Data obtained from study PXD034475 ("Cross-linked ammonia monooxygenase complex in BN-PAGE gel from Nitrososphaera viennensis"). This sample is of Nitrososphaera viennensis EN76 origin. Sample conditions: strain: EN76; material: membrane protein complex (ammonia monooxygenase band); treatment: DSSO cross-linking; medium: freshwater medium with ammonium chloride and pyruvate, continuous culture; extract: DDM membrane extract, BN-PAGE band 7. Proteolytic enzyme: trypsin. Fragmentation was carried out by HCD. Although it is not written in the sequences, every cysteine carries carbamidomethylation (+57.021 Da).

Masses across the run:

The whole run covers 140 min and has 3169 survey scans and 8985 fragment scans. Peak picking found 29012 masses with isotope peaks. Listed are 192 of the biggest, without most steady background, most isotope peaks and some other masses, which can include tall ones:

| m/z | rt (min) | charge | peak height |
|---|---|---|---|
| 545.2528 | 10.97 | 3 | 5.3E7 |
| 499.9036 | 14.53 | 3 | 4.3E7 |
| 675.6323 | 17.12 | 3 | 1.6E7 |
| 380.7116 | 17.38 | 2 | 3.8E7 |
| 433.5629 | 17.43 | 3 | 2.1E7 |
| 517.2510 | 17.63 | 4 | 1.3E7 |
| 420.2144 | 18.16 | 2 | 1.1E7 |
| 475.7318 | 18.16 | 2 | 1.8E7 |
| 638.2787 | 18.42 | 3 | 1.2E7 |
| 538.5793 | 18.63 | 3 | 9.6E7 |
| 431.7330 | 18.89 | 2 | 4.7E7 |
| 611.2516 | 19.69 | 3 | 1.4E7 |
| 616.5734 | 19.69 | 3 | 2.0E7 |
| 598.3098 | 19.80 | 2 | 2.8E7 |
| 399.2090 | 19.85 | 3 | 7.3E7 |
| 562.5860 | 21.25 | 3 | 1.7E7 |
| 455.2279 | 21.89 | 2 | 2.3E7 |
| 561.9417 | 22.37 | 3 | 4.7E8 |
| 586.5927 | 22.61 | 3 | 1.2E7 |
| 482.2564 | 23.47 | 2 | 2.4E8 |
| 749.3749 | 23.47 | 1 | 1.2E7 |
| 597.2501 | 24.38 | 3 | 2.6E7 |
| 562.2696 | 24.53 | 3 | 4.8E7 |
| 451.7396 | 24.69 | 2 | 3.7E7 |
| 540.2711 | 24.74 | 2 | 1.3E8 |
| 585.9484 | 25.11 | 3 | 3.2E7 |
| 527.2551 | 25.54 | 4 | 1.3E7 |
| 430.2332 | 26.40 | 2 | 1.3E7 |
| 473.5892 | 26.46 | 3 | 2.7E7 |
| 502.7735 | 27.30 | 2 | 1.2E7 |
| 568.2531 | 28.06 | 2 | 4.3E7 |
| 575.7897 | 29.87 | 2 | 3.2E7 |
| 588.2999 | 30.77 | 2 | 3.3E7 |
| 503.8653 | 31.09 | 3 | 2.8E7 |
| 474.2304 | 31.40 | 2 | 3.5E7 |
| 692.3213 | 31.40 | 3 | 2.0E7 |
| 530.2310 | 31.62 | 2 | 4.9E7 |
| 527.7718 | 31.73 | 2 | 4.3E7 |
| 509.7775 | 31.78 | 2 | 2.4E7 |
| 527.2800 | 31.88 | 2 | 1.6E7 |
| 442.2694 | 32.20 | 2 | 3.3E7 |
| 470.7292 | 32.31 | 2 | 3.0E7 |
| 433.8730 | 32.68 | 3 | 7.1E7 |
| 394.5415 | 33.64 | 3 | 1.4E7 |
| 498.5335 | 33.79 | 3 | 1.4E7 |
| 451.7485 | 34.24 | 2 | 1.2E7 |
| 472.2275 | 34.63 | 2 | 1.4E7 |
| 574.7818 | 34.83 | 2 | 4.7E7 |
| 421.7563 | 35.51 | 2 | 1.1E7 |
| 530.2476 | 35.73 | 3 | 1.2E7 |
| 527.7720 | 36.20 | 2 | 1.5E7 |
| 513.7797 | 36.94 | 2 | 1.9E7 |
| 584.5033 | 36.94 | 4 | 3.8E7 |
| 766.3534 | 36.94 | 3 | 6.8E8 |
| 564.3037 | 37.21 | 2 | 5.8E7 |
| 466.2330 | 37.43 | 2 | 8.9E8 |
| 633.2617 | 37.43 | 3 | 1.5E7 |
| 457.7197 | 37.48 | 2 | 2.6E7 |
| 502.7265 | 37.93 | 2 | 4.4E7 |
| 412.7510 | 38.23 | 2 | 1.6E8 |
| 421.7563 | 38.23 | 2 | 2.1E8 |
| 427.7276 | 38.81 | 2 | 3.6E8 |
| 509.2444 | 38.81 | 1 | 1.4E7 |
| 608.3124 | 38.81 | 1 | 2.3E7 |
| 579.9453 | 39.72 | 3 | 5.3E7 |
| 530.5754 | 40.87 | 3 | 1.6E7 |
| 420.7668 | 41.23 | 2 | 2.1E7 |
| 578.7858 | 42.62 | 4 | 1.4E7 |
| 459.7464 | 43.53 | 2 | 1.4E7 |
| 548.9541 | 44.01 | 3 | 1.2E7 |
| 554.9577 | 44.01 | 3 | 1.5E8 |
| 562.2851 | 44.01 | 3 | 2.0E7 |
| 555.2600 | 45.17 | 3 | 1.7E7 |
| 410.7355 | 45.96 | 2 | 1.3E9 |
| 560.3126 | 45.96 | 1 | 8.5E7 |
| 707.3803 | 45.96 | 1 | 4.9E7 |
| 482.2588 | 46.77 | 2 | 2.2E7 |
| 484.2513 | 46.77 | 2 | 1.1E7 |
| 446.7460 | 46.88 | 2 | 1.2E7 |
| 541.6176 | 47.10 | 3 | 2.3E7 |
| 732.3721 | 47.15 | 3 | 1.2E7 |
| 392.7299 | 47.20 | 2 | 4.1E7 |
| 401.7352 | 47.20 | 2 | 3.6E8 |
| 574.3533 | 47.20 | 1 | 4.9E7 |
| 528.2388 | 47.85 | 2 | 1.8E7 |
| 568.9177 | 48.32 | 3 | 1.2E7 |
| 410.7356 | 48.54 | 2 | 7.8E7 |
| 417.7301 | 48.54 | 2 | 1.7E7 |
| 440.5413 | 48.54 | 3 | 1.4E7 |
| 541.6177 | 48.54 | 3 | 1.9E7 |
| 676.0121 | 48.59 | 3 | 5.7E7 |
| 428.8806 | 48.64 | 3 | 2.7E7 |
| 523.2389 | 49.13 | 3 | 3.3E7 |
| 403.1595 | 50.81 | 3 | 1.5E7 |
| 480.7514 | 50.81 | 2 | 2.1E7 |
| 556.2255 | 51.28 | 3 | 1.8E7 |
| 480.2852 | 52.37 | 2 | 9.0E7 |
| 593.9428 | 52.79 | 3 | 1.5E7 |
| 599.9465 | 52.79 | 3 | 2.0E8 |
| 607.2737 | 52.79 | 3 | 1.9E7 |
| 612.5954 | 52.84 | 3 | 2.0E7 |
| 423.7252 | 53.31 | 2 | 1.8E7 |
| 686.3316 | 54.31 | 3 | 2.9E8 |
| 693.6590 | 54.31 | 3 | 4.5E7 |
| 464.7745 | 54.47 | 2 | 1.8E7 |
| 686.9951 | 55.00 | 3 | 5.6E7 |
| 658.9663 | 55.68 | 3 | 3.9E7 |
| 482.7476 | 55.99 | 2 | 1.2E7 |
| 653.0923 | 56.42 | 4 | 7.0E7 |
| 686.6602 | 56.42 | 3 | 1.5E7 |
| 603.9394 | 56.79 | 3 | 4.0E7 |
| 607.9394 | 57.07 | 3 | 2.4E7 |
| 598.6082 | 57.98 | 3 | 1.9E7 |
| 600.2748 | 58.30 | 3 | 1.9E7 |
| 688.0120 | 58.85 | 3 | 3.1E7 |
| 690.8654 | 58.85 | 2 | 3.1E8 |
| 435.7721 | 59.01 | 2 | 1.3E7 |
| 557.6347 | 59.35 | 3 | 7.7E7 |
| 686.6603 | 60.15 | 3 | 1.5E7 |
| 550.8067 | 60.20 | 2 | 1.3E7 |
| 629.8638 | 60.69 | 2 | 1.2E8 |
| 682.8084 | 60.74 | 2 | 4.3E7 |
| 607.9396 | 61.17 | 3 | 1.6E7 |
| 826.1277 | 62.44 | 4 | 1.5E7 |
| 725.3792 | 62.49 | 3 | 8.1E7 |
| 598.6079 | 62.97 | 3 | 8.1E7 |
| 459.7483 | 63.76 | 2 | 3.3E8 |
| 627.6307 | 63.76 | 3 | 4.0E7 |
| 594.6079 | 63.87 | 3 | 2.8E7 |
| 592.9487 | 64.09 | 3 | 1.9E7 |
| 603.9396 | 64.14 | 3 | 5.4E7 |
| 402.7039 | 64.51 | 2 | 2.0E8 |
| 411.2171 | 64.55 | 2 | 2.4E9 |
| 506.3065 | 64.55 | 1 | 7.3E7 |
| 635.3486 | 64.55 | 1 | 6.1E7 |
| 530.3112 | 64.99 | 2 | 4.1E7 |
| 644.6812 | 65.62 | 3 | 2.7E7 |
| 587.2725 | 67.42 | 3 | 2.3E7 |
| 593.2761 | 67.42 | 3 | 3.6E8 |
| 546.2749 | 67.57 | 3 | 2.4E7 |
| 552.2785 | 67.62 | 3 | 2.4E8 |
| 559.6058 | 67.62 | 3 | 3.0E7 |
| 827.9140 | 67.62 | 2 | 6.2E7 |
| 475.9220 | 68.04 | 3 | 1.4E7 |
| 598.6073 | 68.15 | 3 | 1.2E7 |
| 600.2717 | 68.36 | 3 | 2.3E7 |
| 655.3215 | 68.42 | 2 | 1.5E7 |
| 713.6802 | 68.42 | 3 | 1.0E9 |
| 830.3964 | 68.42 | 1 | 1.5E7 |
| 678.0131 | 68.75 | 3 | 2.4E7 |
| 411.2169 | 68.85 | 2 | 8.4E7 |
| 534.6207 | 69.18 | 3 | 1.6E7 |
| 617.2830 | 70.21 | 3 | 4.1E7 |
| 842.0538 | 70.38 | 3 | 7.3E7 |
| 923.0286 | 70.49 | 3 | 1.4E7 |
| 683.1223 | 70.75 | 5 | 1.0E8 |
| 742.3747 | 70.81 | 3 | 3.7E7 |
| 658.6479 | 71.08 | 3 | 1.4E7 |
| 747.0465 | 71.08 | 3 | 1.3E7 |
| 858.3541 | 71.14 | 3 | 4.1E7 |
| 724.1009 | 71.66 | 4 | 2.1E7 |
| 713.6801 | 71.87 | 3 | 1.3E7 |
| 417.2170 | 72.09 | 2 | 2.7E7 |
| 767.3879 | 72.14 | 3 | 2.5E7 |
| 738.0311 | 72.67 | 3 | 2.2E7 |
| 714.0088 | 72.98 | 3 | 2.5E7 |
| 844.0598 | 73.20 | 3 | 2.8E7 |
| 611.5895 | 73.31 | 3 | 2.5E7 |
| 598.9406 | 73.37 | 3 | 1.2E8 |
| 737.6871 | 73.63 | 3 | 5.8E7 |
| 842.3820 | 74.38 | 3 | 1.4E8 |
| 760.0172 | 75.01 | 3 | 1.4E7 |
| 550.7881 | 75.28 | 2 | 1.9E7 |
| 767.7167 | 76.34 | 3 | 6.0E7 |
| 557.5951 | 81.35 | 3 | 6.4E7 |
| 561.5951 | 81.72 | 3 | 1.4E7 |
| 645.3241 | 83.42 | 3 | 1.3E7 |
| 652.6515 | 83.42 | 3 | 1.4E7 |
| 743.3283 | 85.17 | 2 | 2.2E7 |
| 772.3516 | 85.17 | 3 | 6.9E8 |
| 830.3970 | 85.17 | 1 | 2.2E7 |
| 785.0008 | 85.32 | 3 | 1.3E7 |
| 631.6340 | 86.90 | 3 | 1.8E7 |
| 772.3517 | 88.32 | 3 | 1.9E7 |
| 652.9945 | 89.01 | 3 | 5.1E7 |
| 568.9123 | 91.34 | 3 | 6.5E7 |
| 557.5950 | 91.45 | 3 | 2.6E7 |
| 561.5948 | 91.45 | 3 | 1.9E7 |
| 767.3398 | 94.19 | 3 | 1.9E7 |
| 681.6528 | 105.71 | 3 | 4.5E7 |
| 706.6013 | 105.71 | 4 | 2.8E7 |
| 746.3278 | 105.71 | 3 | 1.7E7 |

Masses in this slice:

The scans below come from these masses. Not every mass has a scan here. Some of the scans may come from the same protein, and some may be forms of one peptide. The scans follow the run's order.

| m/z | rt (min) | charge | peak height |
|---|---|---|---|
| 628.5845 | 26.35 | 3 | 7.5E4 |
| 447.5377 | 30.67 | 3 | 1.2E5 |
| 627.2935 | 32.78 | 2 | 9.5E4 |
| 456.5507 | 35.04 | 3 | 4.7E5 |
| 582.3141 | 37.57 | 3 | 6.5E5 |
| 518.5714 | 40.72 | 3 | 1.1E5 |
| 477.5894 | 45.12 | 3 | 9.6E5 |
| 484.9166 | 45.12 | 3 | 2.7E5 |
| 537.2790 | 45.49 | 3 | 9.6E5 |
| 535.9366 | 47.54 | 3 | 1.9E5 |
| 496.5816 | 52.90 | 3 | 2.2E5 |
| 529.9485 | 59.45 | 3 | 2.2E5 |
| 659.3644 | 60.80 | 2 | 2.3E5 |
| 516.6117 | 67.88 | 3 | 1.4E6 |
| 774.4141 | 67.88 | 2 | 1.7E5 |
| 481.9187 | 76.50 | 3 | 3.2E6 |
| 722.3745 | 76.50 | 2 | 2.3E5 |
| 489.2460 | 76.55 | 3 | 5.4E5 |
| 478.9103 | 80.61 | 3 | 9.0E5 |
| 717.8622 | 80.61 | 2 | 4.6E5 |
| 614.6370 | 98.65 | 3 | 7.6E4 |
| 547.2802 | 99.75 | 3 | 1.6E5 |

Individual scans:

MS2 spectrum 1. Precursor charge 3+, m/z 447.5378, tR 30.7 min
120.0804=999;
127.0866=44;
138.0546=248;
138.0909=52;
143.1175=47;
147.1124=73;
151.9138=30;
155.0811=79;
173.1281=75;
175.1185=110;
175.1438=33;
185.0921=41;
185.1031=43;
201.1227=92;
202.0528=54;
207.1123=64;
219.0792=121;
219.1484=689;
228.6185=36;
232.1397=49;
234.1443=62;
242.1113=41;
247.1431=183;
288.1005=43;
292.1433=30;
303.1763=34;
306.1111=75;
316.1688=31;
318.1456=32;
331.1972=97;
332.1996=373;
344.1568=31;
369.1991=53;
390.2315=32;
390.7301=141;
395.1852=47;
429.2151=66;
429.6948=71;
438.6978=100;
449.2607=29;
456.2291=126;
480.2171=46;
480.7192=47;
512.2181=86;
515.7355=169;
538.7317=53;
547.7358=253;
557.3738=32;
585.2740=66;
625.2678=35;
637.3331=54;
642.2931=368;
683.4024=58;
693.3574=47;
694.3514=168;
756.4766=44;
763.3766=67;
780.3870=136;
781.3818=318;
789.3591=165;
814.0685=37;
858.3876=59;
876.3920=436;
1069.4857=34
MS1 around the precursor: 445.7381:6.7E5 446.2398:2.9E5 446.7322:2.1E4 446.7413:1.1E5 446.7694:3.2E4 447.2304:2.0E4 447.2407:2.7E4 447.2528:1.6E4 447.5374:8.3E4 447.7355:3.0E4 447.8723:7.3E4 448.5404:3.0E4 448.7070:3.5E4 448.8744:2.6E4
First choice: FVAM(ox)SFGESHGR
Confidence: 99%
Close rivals: none in contention
Protein: Chorismate synthase (aroC, A0A060HMH8)
Fragment matches:
* 120.0804 = immonium F
* 219.1484 = a2
* 876.3920 = y8
* 642.2931 = y6
* 547.7358 = y10^2
* 247.1431 = b2
* 515.7355 = y10-CH4SO^2
* 789.3591 = y7
* 456.2291 = y4
* 219.0792 = internal AM(ox)
* 175.1185 = y1
* 438.6978 = y8^2
* 512.2181 = y9^2
* 306.1111 = internal AM(ox)S
* 429.6948 = y8-H2O^2
* 585.2740 = y5
* 858.3876 = y8-H2O
* 538.7317 = y10-H2O^2
* 369.1991 = y3
* 232.1397 = y2
* 480.7192 = y9-CH4SO^2+i
* 395.1852 = y7^2
* 480.2171 = y9-CH4SO^2
* 288.1005 = internal AM(ox)S-H2O
* 185.1031 = y3^2
* 228.6185 = y4^2
* 625.2678 = y6-NH3
* 318.1456 = internal VAM(ox)

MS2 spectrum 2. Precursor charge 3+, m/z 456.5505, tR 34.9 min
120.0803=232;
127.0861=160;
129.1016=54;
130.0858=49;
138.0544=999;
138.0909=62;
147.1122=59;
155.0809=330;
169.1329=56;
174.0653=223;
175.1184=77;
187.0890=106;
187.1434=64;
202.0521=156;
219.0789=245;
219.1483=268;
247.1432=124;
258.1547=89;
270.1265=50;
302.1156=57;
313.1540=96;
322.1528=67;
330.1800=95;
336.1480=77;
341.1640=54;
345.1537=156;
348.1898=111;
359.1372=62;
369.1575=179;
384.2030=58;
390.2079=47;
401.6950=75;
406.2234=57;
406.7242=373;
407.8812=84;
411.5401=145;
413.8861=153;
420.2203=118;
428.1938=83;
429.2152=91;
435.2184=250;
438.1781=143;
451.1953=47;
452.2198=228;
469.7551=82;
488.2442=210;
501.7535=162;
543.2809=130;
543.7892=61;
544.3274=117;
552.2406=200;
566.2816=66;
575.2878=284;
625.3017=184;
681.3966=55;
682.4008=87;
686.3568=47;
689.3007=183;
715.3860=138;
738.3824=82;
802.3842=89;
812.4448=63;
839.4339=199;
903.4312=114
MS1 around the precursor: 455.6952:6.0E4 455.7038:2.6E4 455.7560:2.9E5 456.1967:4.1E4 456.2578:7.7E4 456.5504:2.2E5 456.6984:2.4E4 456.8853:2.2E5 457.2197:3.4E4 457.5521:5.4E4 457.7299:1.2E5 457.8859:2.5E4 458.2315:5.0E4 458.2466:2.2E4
First choice: AM(ox)FVTLHTEM(ox)R
Confidence: 99%
Close rivals: none in contention
Protein: Sulfate adenylyltransferase (sat, A0A060HJQ1)
Fragment matches:
* 155.0809 = b2-CH4SO
* 575.2878 = y9^2
* 435.2184 = precursor-CH4SO^3
* 219.0789 = b2
* 120.0803 = immonium F
* 452.2198 = y7^2
* 488.2442 = y4-CH4SO
* 552.2406 = y4
* 839.4339 = y7-CH4SO
* 625.3017 = y5-CH4SO
* 689.3007 = y5
* 501.7535 = y8^2
* 345.1537 = y5^2
* 420.2203 = y7-CH4SO^2
* 903.4312 = y7
* 348.1898 = internal FVT
* 313.1540 = y5-CH4SO^2
* 330.1800 = internal FVT-H2O
* 258.1547 = y2-CH4SO
* 802.3842 = y6
* 469.7551 = y8-CH4SO^2
* 738.3824 = y6-CH4SO
* 175.1184 = y1
* 336.1480 = y5-H2O^2
* 401.6950 = y6^2
* 322.1528 = y2
* 566.2816 = y9-H2O^2
* 451.1953 = y3

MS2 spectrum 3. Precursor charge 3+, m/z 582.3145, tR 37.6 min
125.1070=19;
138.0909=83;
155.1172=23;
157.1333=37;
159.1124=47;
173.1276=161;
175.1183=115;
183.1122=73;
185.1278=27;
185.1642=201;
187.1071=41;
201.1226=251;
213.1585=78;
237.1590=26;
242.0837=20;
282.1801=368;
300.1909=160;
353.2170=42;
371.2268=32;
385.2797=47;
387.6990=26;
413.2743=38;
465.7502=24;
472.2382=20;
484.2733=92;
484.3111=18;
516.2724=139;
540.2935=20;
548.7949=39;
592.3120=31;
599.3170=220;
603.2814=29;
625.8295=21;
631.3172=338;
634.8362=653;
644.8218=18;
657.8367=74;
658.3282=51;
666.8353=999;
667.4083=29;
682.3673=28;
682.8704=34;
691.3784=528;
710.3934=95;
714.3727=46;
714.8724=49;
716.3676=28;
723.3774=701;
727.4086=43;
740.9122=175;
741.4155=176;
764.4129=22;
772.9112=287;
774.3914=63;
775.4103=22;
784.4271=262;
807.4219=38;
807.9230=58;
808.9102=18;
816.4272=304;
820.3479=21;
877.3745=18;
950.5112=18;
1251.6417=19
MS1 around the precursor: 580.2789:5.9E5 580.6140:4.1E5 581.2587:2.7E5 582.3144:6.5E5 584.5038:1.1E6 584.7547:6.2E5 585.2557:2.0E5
First choice: LSVIATETRPVM(ox)QGAR
Confidence: 99%
Close rivals: none in contention
Protein: Putative methylthioribose-1-phosphate isomerase (mtnA, A0A060HVE8)
Fragment matches:
* 666.8353 = y12^2
* 723.3774 = y13^2
* 634.8362 = y12-CH4SO^2
* 691.3784 = y13-CH4SO^2
* 282.1801 = b3-H2O
* 631.3172 = y11^2
* 816.4272 = y15^2
* 772.9112 = y14^2
* 784.4271 = y15-CH4SO^2
* 201.1226 = b2
* 599.3170 = y11-CH4SO^2
* 185.1642 = internal VI-CO
* 741.4155 = y14-CH4SO^2+i
* 740.9122 = y14-CH4SO^2
* 173.1276 = a2
* 300.1909 = b3
* 516.2724 = y9^2
* 175.1183 = y1
* 710.3934 = y7-CH4SO
* 484.2733 = y9-CH4SO^2
* 213.1585 = internal VI
* 657.8367 = y12-H2O^2
* 183.1122 = b2-H2O
* 774.3914 = y7
* 807.9230 = y15-H2O^2+i
* 658.3282 = y12-NH3^2
* 714.8724 = y13-H2O^2+i
* 159.1124 = internal SV-CO
* 385.2797 = a4
* 714.3727 = y13-H2O^2
* 187.1071 = internal SV
* 807.4219 = y15-H2O^2
* 413.2743 = b4
* 157.1333 = internal IA-CO
* 371.2268 = internal SVIA
* 185.1278 = internal IA
* 387.6990 = y7^2
* 465.7502 = y8^2
* 484.3111 = b5

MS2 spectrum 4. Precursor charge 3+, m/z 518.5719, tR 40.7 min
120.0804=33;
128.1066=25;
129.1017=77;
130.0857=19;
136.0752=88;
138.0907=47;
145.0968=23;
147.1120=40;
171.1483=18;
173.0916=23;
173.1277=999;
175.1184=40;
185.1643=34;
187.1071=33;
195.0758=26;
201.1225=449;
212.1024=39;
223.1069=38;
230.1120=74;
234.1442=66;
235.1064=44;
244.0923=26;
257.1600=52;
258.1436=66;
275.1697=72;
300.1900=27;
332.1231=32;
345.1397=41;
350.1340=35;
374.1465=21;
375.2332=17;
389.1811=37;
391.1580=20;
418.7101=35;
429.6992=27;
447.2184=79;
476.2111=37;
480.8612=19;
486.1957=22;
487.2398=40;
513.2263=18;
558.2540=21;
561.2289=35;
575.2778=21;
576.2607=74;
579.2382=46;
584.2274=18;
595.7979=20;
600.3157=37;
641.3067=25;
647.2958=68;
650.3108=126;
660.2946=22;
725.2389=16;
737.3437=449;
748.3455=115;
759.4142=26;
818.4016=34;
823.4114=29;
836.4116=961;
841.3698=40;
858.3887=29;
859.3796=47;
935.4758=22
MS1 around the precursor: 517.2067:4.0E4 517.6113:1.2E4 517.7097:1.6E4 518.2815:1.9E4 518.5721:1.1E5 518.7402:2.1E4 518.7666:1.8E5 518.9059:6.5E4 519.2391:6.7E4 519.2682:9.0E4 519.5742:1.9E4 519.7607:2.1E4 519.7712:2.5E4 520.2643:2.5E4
First choice: TQDFSVQTAEGDQK
Confidence: 99%
Close rivals: none in contention
Protein: Uncharacterized protein (NVIE_014240, A0A060HGA7)
Fragment matches:
* 748.3455 = y7
* 447.2184 = y4
* 129.1017 = y1-H2O
* 576.2607 = y5
* 230.1120 = b2
* 275.1697 = y2
* 647.2958 = y6
* 258.1436 = y2-NH3
* 257.1600 = y2-H2O
* 138.0907 = y2^2
* 859.3796 = y8-NH3
* 579.2382 = b5
* 345.1397 = b3
* 147.1120 = y1
* 212.1024 = b2-H2O
* 561.2289 = b5-H2O
* 120.0804 = immonium F
* 858.3887 = y8-H2O
* 429.6992 = y8-H2O^2
* 660.2946 = b6-H2O
* 558.2540 = y5-H2O
* 130.0857 = y1-NH3

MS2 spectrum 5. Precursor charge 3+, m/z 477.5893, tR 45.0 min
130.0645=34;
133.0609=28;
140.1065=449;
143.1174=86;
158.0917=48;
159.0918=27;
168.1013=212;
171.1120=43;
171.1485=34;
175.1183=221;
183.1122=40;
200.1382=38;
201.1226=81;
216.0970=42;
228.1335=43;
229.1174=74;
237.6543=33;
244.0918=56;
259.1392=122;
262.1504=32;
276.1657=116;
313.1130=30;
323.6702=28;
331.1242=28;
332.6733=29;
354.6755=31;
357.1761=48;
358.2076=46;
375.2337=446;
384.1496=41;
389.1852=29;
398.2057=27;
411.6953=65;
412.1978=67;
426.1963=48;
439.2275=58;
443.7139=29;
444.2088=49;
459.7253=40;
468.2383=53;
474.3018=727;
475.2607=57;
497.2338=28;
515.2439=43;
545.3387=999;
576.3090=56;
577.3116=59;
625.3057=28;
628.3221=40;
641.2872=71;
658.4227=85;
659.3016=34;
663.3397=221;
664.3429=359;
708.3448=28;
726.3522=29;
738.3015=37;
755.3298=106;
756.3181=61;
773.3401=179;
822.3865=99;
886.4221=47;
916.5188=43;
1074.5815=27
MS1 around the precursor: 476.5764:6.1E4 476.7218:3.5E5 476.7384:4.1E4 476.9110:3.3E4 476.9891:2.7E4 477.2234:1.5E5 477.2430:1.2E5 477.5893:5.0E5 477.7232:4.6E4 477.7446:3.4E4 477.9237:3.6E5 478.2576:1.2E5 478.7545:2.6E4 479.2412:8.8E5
First choice: IDQSAGSNIAVVTR
Confidence: 99%
Close rivals: none in contention
Protein: Uncharacterized protein (NVIE_001500, A0A060HFG1)
Fragment matches:
* 545.3387 = y5
* 474.3018 = y4
* 375.2337 = y3
* 175.1183 = y1
* 773.3401 = b8
* 259.1392 = y2-NH3
* 276.1657 = y2
* 755.3298 = b8-H2O
* 143.1174 = internal AV-CO
* 658.4227 = y6
* 201.1226 = a2
* 229.1174 = b2
* 641.2872 = b7-H2O
* 756.3181 = b8-NH3
* 244.0918 = internal DQ
* 444.2088 = b4
* 426.1963 = b4-H2O
* 158.0917 = y1-NH3
* 357.1761 = b3
* 886.4221 = b9
* 358.2076 = y3-NH3
* 916.5188 = y9
* 171.1120 = internal AV
* 515.2439 = b5
* 228.1335 = internal NI
* 216.0970 = internal QS
* 200.1382 = internal NI-CO
* 659.3016 = b7
* 237.6543 = y4^2
* 313.1130 = internal DQS-H2O
* 497.2338 = b5-H2O
* 331.1242 = internal DQS
* 1074.5815 = y11

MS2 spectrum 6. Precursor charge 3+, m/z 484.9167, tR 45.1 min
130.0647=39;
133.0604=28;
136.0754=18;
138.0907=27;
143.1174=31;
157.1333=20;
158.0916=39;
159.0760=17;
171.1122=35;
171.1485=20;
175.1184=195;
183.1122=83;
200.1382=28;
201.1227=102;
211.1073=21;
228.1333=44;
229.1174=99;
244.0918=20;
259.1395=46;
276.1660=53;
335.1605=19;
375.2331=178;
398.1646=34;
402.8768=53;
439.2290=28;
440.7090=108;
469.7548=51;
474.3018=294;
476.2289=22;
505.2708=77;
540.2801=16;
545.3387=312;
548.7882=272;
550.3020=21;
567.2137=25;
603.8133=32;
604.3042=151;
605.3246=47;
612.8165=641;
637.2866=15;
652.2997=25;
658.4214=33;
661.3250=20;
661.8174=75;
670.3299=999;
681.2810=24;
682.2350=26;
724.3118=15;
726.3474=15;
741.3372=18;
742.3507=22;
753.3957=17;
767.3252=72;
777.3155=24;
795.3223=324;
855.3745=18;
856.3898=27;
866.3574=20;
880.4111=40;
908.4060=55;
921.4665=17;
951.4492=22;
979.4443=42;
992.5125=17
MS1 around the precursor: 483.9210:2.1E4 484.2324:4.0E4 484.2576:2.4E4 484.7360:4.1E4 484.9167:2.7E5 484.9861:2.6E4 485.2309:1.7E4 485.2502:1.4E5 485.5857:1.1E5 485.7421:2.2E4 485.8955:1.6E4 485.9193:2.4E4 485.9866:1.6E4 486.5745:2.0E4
First choice: unassigned

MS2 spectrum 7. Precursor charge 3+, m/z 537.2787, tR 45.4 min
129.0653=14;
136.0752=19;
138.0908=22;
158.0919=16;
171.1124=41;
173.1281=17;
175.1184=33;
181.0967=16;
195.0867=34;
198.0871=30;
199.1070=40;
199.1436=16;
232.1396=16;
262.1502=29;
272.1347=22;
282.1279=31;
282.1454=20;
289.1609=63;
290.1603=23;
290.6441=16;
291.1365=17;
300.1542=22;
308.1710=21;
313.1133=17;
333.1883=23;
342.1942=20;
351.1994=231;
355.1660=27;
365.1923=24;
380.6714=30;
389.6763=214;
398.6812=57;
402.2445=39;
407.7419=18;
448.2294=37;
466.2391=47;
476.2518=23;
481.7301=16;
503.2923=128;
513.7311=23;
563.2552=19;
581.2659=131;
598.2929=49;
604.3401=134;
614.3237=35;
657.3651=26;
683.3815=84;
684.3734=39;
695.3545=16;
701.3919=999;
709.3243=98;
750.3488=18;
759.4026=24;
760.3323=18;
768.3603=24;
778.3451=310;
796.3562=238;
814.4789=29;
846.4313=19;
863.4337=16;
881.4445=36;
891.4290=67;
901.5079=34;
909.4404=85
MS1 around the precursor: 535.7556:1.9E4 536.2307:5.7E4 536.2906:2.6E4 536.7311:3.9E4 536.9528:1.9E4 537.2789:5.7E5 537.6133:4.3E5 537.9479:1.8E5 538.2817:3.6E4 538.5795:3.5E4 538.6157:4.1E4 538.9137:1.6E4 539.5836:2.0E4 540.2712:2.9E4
First choice: HGLGTDQSLPTTIGGR
Confidence: 99%
Close rivals: none in contention
Protein: Uncharacterized protein (NVIE_014240, A0A060HGA7)
Fragment matches:
* 701.3919 = y7
* 778.3451 = b8-H2O
* 796.3562 = b8
* 351.1994 = y7^2
* 389.6763 = b8-H2O^2
* 604.3401 = y6
* 581.2659 = b6
* 503.2923 = y5
* 709.3243 = b7
* 909.4404 = b9
* 683.3815 = y7-H2O
* 891.4290 = b9-H2O
* 289.1609 = y3
* 398.6812 = b8^2
* 466.2391 = b5
* 171.1124 = internal GL
* 199.1070 = internal PT
* 402.2445 = y4
* 448.2294 = b5-H2O
* 881.4445 = a9
* 614.3237 = y12-H2O^2
* 901.5079 = y9
* 195.0867 = b2
* 175.1184 = y1
* 282.1279 = b6-H2O^2
* 814.4789 = y8
* 355.1660 = b7^2
* 365.1923 = b4
* 768.3603 = a8
* 290.1603 = b3-H2O
* 300.1542 = internal PTT
* 272.1347 = y3-NH3
* 308.1710 = b3
* 342.1942 = y7-H2O^2
* 282.1454 = internal PTT-H2O
* 563.2552 = b6-H2O
* 407.7419 = y8^2
* 291.1365 = b6^2
* 158.0919 = y1-NH3
* 232.1396 = y2
* 181.0967 = internal PT-H2O

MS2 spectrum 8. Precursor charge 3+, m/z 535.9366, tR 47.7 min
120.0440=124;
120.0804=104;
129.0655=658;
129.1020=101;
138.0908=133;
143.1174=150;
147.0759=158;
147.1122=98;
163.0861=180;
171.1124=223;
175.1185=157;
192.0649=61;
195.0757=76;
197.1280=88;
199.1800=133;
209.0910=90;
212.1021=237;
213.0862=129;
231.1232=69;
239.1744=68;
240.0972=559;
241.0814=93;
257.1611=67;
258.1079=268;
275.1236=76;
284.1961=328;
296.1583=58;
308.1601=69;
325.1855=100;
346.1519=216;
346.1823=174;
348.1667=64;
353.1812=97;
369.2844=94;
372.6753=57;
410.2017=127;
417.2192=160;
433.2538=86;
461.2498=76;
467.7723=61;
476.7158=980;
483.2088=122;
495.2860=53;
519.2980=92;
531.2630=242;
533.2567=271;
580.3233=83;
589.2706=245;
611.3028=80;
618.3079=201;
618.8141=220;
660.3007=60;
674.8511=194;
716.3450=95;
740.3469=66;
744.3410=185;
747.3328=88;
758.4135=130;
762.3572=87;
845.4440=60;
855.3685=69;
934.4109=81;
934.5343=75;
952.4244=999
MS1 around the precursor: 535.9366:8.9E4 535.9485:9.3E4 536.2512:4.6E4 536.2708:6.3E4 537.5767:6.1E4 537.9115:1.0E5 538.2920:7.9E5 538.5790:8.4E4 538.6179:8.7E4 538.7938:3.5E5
First choice: EQIGLIPDEKHHW(kyn)
Confidence: 90%
Close rivals: none in contention
Protein: Uncharacterized protein (NVIE_004540, A0A060HGB8)
Fragment matches:
* 952.4244 = y7
* 476.7158 = y7^2
* 240.0972 = b2-H2O
* 284.1961 = internal IGL
* 533.2567 = y8^2
* 258.1079 = b2
* 171.1124 = internal IG
* 618.8141 = y10^2+i
* 346.1519 = y2
* 618.3079 = y10^2
* 674.8511 = y11^2
* 744.3410 = internal PDEKHH
* 143.1174 = internal IG-CO
* 213.0862 = internal PD
* 410.2017 = b4-H2O
* 483.2088 = y3
* 353.1812 = b3-H2O
* 241.0814 = b2-NH3
* 209.0910 = y1
* 934.4109 = y7-H2O
* 611.3028 = y4
* 275.1236 = internal HH
* 855.3685 = y6
* 740.3469 = y5

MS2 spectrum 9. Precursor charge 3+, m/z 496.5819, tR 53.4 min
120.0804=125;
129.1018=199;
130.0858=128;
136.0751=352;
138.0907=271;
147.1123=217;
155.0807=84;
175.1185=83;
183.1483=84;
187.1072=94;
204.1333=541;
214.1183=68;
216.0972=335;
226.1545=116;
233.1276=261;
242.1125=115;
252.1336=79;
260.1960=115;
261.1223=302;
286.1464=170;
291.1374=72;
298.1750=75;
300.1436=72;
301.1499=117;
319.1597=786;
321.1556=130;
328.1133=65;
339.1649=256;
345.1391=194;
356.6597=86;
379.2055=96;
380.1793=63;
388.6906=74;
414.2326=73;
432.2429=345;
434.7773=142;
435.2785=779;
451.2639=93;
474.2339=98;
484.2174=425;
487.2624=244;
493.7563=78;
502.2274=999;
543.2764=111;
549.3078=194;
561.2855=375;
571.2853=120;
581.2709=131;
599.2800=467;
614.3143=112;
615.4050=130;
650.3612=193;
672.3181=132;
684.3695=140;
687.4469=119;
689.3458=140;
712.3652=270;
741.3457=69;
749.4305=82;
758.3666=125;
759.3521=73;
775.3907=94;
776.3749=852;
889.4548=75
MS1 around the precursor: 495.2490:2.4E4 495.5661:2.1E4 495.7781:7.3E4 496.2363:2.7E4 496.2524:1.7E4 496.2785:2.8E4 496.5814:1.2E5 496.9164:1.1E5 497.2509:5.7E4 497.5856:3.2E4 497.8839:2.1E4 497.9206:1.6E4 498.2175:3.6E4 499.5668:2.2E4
First choice: YPPGSPISQELN(deam)GK
Confidence: 98%
Close rivals: none in contention
Protein: Uncharacterized protein (NVIE_001500, A0A060HFG1)
Fragment matches:
* 502.2274 = b5
* 776.3749 = y7
* 319.1597 = y3
* 204.1333 = y2
* 599.2800 = b6
* 484.2174 = b5-H2O
* 561.2855 = y5
* 136.0751 = immonium Y
* 432.2429 = y4
* 216.0972 = internal SQ
* 261.1223 = b2
* 712.3652 = b7
* 233.1276 = a2
* 339.1649 = internal PPGS
* 147.1123 = y1
* 129.1018 = y1-H2O
* 345.1391 = internal SQE
* 689.3458 = y6
* 684.3695 = a7
* 672.3181 = y6-NH3
* 581.2709 = b6-H2O
* 130.0858 = y1-NH3
* 758.3666 = y7-H2O
* 571.2853 = a6
* 301.1499 = y3-H2O
* 242.1125 = internal PGS
* 614.3143 = y12^2
* 543.2764 = y5-H2O
* 474.2339 = a5
* 187.1072 = y2-NH3
* 155.0807 = internal PG
* 252.1336 = internal PPG
* 493.7563 = y9^2
* 889.4548 = y8
* 298.1750 = internal SPI
* 388.6906 = y7^2
* 759.3521 = y7-NH3
* 414.2326 = y4-H2O
* 380.1793 = y7-NH3^2

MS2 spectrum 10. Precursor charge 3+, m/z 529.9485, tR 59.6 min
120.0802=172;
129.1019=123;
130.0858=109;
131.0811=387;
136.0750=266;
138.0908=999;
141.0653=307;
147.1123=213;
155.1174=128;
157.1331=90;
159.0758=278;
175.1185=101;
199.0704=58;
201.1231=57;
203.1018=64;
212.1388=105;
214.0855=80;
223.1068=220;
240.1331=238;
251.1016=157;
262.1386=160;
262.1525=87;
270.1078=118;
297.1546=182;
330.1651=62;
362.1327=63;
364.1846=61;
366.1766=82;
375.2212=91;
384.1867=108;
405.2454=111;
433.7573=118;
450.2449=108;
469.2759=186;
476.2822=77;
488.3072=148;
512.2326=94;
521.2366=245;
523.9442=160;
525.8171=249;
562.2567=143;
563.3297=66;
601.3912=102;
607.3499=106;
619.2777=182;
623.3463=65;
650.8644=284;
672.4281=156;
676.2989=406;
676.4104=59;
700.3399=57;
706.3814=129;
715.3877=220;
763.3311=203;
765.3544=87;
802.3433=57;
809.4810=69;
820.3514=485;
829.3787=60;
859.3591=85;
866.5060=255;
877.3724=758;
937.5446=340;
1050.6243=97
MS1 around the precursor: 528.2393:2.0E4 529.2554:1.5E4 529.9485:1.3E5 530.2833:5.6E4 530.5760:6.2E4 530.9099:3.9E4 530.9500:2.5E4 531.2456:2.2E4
First choice: GTESYLAGHAILLDK
Confidence: 99%
Close rivals: none in contention
Protein: Putative FeS cluster assembly protein sufD (sufD, A0A060HQN8)
Fragment matches:
* 131.0811 = a2
* 937.5446 = y9
* 141.0653 = b2-H2O
* 650.8644 = y12^2
* 159.0758 = b2
* 136.0750 = immonium Y
* 866.5060 = y8
* 525.8171 = y10^2
* 223.1068 = internal SY-CO
* 715.3877 = y13^2
* 147.1123 = y1
* 469.2759 = y9^2
* 523.9442 = precursor-H2O^3
* 262.1386 = y2
* 251.1016 = internal SY
* 672.4281 = y6
* 488.3072 = y4
* 706.3814 = y13-H2O^2
* 129.1019 = y1-H2O
* 433.7573 = y8^2
* 270.1078 = b3-H2O
* 405.2454 = y7^2
* 130.0858 = y1-NH3
* 607.3499 = y11^2
* 601.3912 = y5
* 1050.6243 = y10
* 375.2212 = y3
* 809.4810 = y7
* 364.1846 = internal SYL

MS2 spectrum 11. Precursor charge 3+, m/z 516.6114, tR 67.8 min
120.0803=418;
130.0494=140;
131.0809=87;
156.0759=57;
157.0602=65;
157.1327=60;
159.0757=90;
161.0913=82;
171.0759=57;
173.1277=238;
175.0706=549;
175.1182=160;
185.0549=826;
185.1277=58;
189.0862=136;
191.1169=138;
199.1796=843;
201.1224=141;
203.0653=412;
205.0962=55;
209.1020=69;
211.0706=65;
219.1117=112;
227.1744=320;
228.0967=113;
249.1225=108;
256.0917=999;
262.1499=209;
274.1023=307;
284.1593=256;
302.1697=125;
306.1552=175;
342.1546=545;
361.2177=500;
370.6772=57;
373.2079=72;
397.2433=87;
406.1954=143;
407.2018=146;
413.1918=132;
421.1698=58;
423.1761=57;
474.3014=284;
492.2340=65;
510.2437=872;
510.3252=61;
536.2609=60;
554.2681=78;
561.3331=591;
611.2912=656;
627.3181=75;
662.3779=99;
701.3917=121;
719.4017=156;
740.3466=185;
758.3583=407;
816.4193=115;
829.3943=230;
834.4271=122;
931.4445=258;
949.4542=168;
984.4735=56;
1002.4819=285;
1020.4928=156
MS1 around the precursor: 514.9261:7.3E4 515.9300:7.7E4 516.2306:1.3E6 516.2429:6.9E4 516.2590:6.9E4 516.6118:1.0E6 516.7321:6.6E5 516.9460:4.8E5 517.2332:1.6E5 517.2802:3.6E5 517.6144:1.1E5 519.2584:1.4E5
First choice: IITSLADDGTSLVSR
Confidence: 99%
Close rivals: none in contention
Protein: Putative FeS cluster assembly protein sufD (sufD, A0A060HQN8)
Fragment matches:
* 256.0917 = internal DGT-H2O
* 199.1796 = a2
* 561.3331 = y5
* 361.2177 = y3
* 227.1744 = b2
* 274.1023 = internal DGT
* 1002.4819 = y10-H2O
* 474.3014 = y4
* 931.4445 = y9-H2O
* 284.1593 = internal ITS-H2O
* 262.1499 = y2
* 949.4542 = y9
* 175.1182 = y1
* 719.4017 = y7
* 1020.4928 = y10
* 302.1697 = internal ITS
* 834.4271 = y8
* 701.3917 = y7-H2O
* 816.4193 = y8-H2O
* 662.3779 = y6
* 397.2433 = b4-H2O
* 373.2079 = internal TSLA
* 510.3252 = b5-H2O

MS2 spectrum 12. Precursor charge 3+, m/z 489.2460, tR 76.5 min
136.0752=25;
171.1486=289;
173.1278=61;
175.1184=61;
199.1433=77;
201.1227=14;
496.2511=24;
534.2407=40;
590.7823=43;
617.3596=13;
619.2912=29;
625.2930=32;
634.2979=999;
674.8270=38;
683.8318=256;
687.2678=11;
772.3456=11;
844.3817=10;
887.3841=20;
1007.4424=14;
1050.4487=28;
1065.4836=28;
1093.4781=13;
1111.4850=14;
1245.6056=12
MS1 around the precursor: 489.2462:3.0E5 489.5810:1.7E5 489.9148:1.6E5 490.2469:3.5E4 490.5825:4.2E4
First choice: VVSIYSLGESSFR with a sodium ion in place of a proton (+21.982 Da) (unlocalised)
Confidence: 90%
Close rivals: none in contention
Protein: Uncharacterized protein (NVIE_001500, A0A060HFG1)
Fragment matches:
* 634.2979 = y11^2
* 171.1486 = a2
* 683.8318 = y12^2
* 199.1433 = b2
* 175.1184 = y1
* 173.1278 = internal SI-CO
* 590.7823 = y10^2
* 534.2407 = y9^2
* 674.8270 = y12-H2O^2
* 625.2930 = y11-H2O^2
* 1050.4487 = y9-NH3
* 136.0752 = immonium Y
* 496.2511 = y4
* 887.3841 = y8-NH3
* 201.1227 = internal SI
* 687.2678 = y6-NH3

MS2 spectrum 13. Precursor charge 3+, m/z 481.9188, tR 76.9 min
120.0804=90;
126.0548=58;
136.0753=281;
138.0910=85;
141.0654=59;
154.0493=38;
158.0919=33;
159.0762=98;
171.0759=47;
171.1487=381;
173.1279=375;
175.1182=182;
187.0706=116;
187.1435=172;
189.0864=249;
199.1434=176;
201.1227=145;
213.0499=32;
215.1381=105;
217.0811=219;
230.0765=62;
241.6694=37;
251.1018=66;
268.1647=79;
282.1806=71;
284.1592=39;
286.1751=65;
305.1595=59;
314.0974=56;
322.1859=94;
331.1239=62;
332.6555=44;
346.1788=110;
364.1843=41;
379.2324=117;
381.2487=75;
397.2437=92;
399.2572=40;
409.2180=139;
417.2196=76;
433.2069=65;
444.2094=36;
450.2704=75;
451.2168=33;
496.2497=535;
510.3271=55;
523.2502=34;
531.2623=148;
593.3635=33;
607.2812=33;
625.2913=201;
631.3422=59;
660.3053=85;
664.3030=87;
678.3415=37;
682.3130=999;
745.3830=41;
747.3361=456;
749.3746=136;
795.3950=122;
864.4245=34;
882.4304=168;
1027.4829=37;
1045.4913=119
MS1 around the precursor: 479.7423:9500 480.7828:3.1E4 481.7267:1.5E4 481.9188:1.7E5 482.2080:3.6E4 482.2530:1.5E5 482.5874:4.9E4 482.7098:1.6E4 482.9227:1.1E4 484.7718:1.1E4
Compared with scan 12, the neutral mass is about 21.98 Da lighter. Recurring here: scan 12's b2, y1 and y4. Moved by the same mass, divided by the ion's charge: scan 12's y9^2 to 523.2502.
First choice: VVSIYSLGESSFR
Confidence: 99%
Close rivals: none in contention
Protein: Uncharacterized protein (NVIE_001500, A0A060HFG1)
Fragment matches:
* 682.3130 = y6
* 496.2497 = y4
* 171.1487 = a2
* 173.1279 = internal SI-CO
* 136.0753 = immonium Y
* 189.0864 = internal ES-CO
* 217.0811 = internal ES
* 625.2913 = y5
* 175.1182 = y1
* 199.1434 = b2
* 882.4304 = y8
* 201.1227 = internal SI
* 409.2180 = y3
* 795.3950 = y7
* 1045.4913 = y9
* 187.0706 = internal GE
* 159.0762 = internal GE-CO
* 322.1859 = y2
* 120.0804 = immonium F
* 664.3030 = y6-H2O
* 268.1647 = b3-H2O
* 381.2487 = b4-H2O
* 251.1018 = internal YS
* 286.1751 = b3
* 433.2069 = y8-NH3^2
* 305.1595 = y2-NH3
* 631.3422 = b6-H2O
* 332.6555 = y6-H2O^2
* 364.1843 = internal SIY
* 399.2572 = b4
* 1027.4829 = y9-H2O
* 523.2502 = y9^2
* 864.4245 = y8-H2O
* 451.2168 = internal SIYS
* 158.0919 = y1-NH3
* 607.2812 = y5-H2O

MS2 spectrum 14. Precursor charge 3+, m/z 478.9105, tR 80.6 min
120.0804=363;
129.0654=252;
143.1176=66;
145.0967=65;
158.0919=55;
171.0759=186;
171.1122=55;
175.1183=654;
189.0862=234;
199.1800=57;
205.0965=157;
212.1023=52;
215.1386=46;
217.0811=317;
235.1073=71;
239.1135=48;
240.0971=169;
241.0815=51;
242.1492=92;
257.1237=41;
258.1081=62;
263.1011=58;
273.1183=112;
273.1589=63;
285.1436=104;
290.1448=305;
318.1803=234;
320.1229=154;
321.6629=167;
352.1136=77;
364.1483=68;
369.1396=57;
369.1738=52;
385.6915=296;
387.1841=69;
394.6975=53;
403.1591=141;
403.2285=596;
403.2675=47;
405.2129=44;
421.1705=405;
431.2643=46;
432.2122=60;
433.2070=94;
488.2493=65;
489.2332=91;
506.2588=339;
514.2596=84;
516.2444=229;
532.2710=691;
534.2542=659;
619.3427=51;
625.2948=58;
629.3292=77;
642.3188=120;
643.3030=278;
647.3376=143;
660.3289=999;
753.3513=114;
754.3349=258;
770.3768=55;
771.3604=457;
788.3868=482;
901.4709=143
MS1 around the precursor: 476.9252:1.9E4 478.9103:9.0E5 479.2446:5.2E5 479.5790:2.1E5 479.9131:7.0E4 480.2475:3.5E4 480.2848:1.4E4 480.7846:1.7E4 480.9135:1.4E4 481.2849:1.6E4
First choice: TDFGLIQQELDR
Confidence: 99%
Close rivals: none in contention
Protein: Uncharacterized protein (NVIE_022400, A0A060HSR2)
Fragment matches:
* 660.3289 = y5
* 532.2710 = y4
* 534.2542 = b5
* 175.1183 = y1
* 403.2285 = y3
* 788.3868 = y6
* 771.3604 = y6-NH3
* 421.1705 = b4
* 120.0804 = immonium F
* 506.2588 = a5
* 217.0811 = b2
* 290.1448 = y2
* 385.6915 = y6-H2O^2
* 643.3030 = y5-NH3
* 189.0862 = a2
* 318.1803 = internal FGL
* 516.2444 = b5-H2O
* 240.0971 = internal QE-H2O
* 321.6629 = y5-H2O^2
* 205.0965 = internal FG
* 320.1229 = internal DFG
* 901.4709 = y7
* 647.3376 = b6
* 403.1591 = b4-H2O
* 642.3188 = y5-H2O
* 273.1183 = y2-NH3
* 433.2070 = internal DFGL
* 242.1492 = internal IQ
* 514.2596 = y4-H2O
* 629.3292 = b6-H2O
* 235.1073 = internal DF-CO
* 364.1483 = b3
* 143.1176 = internal GL-CO
* 258.1081 = internal QE
* 263.1011 = internal DF
* 770.3768 = y6-H2O
* 171.1122 = internal GL
* 158.0919 = y1-NH3
* 394.6975 = y6^2
* 619.3427 = a6
* 431.2643 = internal FGLI
* 257.1237 = internal QQ

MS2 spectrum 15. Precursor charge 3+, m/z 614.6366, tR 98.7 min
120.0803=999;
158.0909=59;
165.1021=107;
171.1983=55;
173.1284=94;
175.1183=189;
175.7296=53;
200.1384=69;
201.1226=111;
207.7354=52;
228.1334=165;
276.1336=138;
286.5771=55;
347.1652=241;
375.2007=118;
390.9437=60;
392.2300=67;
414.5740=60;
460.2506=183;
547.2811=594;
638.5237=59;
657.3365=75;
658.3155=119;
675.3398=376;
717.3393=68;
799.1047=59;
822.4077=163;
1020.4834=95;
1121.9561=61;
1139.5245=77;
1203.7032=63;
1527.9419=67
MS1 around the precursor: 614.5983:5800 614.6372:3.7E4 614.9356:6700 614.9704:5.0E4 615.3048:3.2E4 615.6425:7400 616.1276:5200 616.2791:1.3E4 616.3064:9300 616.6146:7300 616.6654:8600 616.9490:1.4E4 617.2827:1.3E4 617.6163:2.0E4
First choice: LNFQSLTDTFQSLGDR
Confidence: 99%
Close rivals: none in contention
Protein: Uncharacterized protein (NVIE_017060, A0A060HHA4)
Fragment matches:
* 120.0803 = immonium F
* 547.2811 = y5
* 675.3398 = y6
* 347.1652 = y3
* 175.1183 = y1
* 460.2506 = y4
* 228.1334 = b2
* 822.4077 = y7
* 276.1336 = internal FQ
* 658.3155 = y6-NH3
* 375.2007 = b3
* 201.1226 = internal SL
* 173.1284 = internal SL-CO
* 1139.5245 = y10
* 200.1384 = a2
* 158.0909 = y1-NH3

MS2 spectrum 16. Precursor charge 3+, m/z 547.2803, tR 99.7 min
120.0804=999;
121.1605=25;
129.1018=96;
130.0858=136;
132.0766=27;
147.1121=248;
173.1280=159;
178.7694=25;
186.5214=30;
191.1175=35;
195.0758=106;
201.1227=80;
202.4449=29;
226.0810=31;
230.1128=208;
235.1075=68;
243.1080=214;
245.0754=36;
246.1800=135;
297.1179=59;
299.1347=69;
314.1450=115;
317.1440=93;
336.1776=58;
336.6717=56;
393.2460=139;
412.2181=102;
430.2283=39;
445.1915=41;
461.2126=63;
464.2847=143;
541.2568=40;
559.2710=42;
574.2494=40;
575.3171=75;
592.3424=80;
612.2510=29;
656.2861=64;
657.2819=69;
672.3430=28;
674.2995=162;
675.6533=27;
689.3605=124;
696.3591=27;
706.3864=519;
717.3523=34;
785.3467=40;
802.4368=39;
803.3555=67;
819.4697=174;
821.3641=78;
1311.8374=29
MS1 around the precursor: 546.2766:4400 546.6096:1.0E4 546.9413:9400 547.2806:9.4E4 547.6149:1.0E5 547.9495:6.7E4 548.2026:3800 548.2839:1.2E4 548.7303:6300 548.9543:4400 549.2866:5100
First choice: TQSIEDFLNQAFVK
Confidence: 99%
Close rivals: none in contention
Protein: Uncharacterized protein (NVIE_021690, A0A060HIP8)
Fragment matches:
* 120.0804 = immonium F
* 706.3864 = y6
* 147.1121 = y1
* 243.1080 = internal NQ
* 230.1128 = b2
* 819.4697 = y7
* 674.2995 = b6
* 173.1280 = internal SI-CO
* 464.2847 = y4
* 393.2460 = y3
* 130.0858 = y1-NH3
* 246.1800 = y2
* 689.3605 = y6-NH3
* 314.1450 = internal NQA
* 412.2181 = b4-H2O
* 129.1018 = y1-H2O
* 317.1440 = b3
* 592.3424 = y5
* 201.1227 = internal SI
* 821.3641 = b7
* 575.3171 = y5-NH3
* 299.1347 = b3-H2O
* 803.3555 = b7-H2O
* 656.2861 = b6-H2O
* 461.2126 = internal NQAF
* 559.2710 = b5
* 445.1915 = internal SIED
* 541.2568 = b5-H2O
* 802.4368 = y7-NH3
* 430.2283 = b4
* 245.0754 = internal ED

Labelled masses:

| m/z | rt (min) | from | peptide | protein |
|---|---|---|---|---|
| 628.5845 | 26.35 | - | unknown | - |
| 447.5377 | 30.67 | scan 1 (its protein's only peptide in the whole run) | FVAM(ox)SFGESHGR | aroC (rests on one peptide) |
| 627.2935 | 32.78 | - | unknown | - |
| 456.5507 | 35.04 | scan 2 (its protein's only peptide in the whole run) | AM(ox)FVTLHTEM(ox)R | sat (rests on one peptide) |
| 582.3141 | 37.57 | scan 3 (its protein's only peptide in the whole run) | LSVIATETRPVM(ox)QGAR | mtnA (rests on one peptide) |
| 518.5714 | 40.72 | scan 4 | TQDFSVQTAEGDQK | Uncharacterized protein (A0A060HGA7) |
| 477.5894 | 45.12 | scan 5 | IDQSAGSNIAVVTR | Uncharacterized protein (A0A060HFG1) |
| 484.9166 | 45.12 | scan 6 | unknown | - |
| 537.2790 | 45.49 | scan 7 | HGLGTDQSLPTTIGGR | Uncharacterized protein (A0A060HGA7) |
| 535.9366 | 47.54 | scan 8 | EQIGLIPDEKHHW(kyn) | Uncharacterized protein (A0A060HGB8) |
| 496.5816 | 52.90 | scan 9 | YPPGSPISQELN(deam)GK | Uncharacterized protein (A0A060HFG1) |
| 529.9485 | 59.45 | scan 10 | GTESYLAGHAILLDK | sufD |
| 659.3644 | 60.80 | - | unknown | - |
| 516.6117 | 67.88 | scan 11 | IITSLADDGTSLVSR | sufD |
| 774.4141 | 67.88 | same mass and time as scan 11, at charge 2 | IITSLADDGTSLVSR | sufD |
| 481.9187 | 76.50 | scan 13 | VVSIYSLGESSFR | Uncharacterized protein (A0A060HFG1) |
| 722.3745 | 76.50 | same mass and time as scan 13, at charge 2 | VVSIYSLGESSFR | Uncharacterized protein (A0A060HFG1) |
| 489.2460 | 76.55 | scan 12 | VVSIYSLGESSFR and a sodium ion in place of a proton (+21.982 Da), position not fixed by the fragments | Uncharacterized protein (A0A060HFG1) |
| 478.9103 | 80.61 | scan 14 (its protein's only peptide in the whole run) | TDFGLIQQELDR | Uncharacterized protein (A0A060HSR2) (rests on one peptide) |
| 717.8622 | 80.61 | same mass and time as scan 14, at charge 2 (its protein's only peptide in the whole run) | TDFGLIQQELDR | Uncharacterized protein (A0A060HSR2) (rests on one peptide) |
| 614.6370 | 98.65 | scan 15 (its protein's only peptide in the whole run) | LNFQSLTDTFQSLGDR | Uncharacterized protein (A0A060HHA4) (rests on one peptide) |
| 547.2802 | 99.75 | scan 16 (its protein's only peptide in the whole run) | TQSIEDFLNQAFVK | Uncharacterized protein (A0A060HIP8) (rests on one peptide) |

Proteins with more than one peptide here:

- Scans 4 and 7: 2 peptides of Uncharacterized protein (NVIE_014240, A0A060HGA7). These scans cover residues 26-41 and 181-194 of its 621 residues.
- Scans 5, 9, 12 and 13: 3 peptides of Uncharacterized protein (NVIE_001500, A0A060HFG1). These scans cover residues 54-67, 249-261 and 302-315 of its 353 residues.
- Scans 10 and 11: 2 peptides of Putative FeS cluster assembly protein sufD (sufD, A0A060HQN8). These scans cover residues 171-185 and 343-357 of its 473 residues.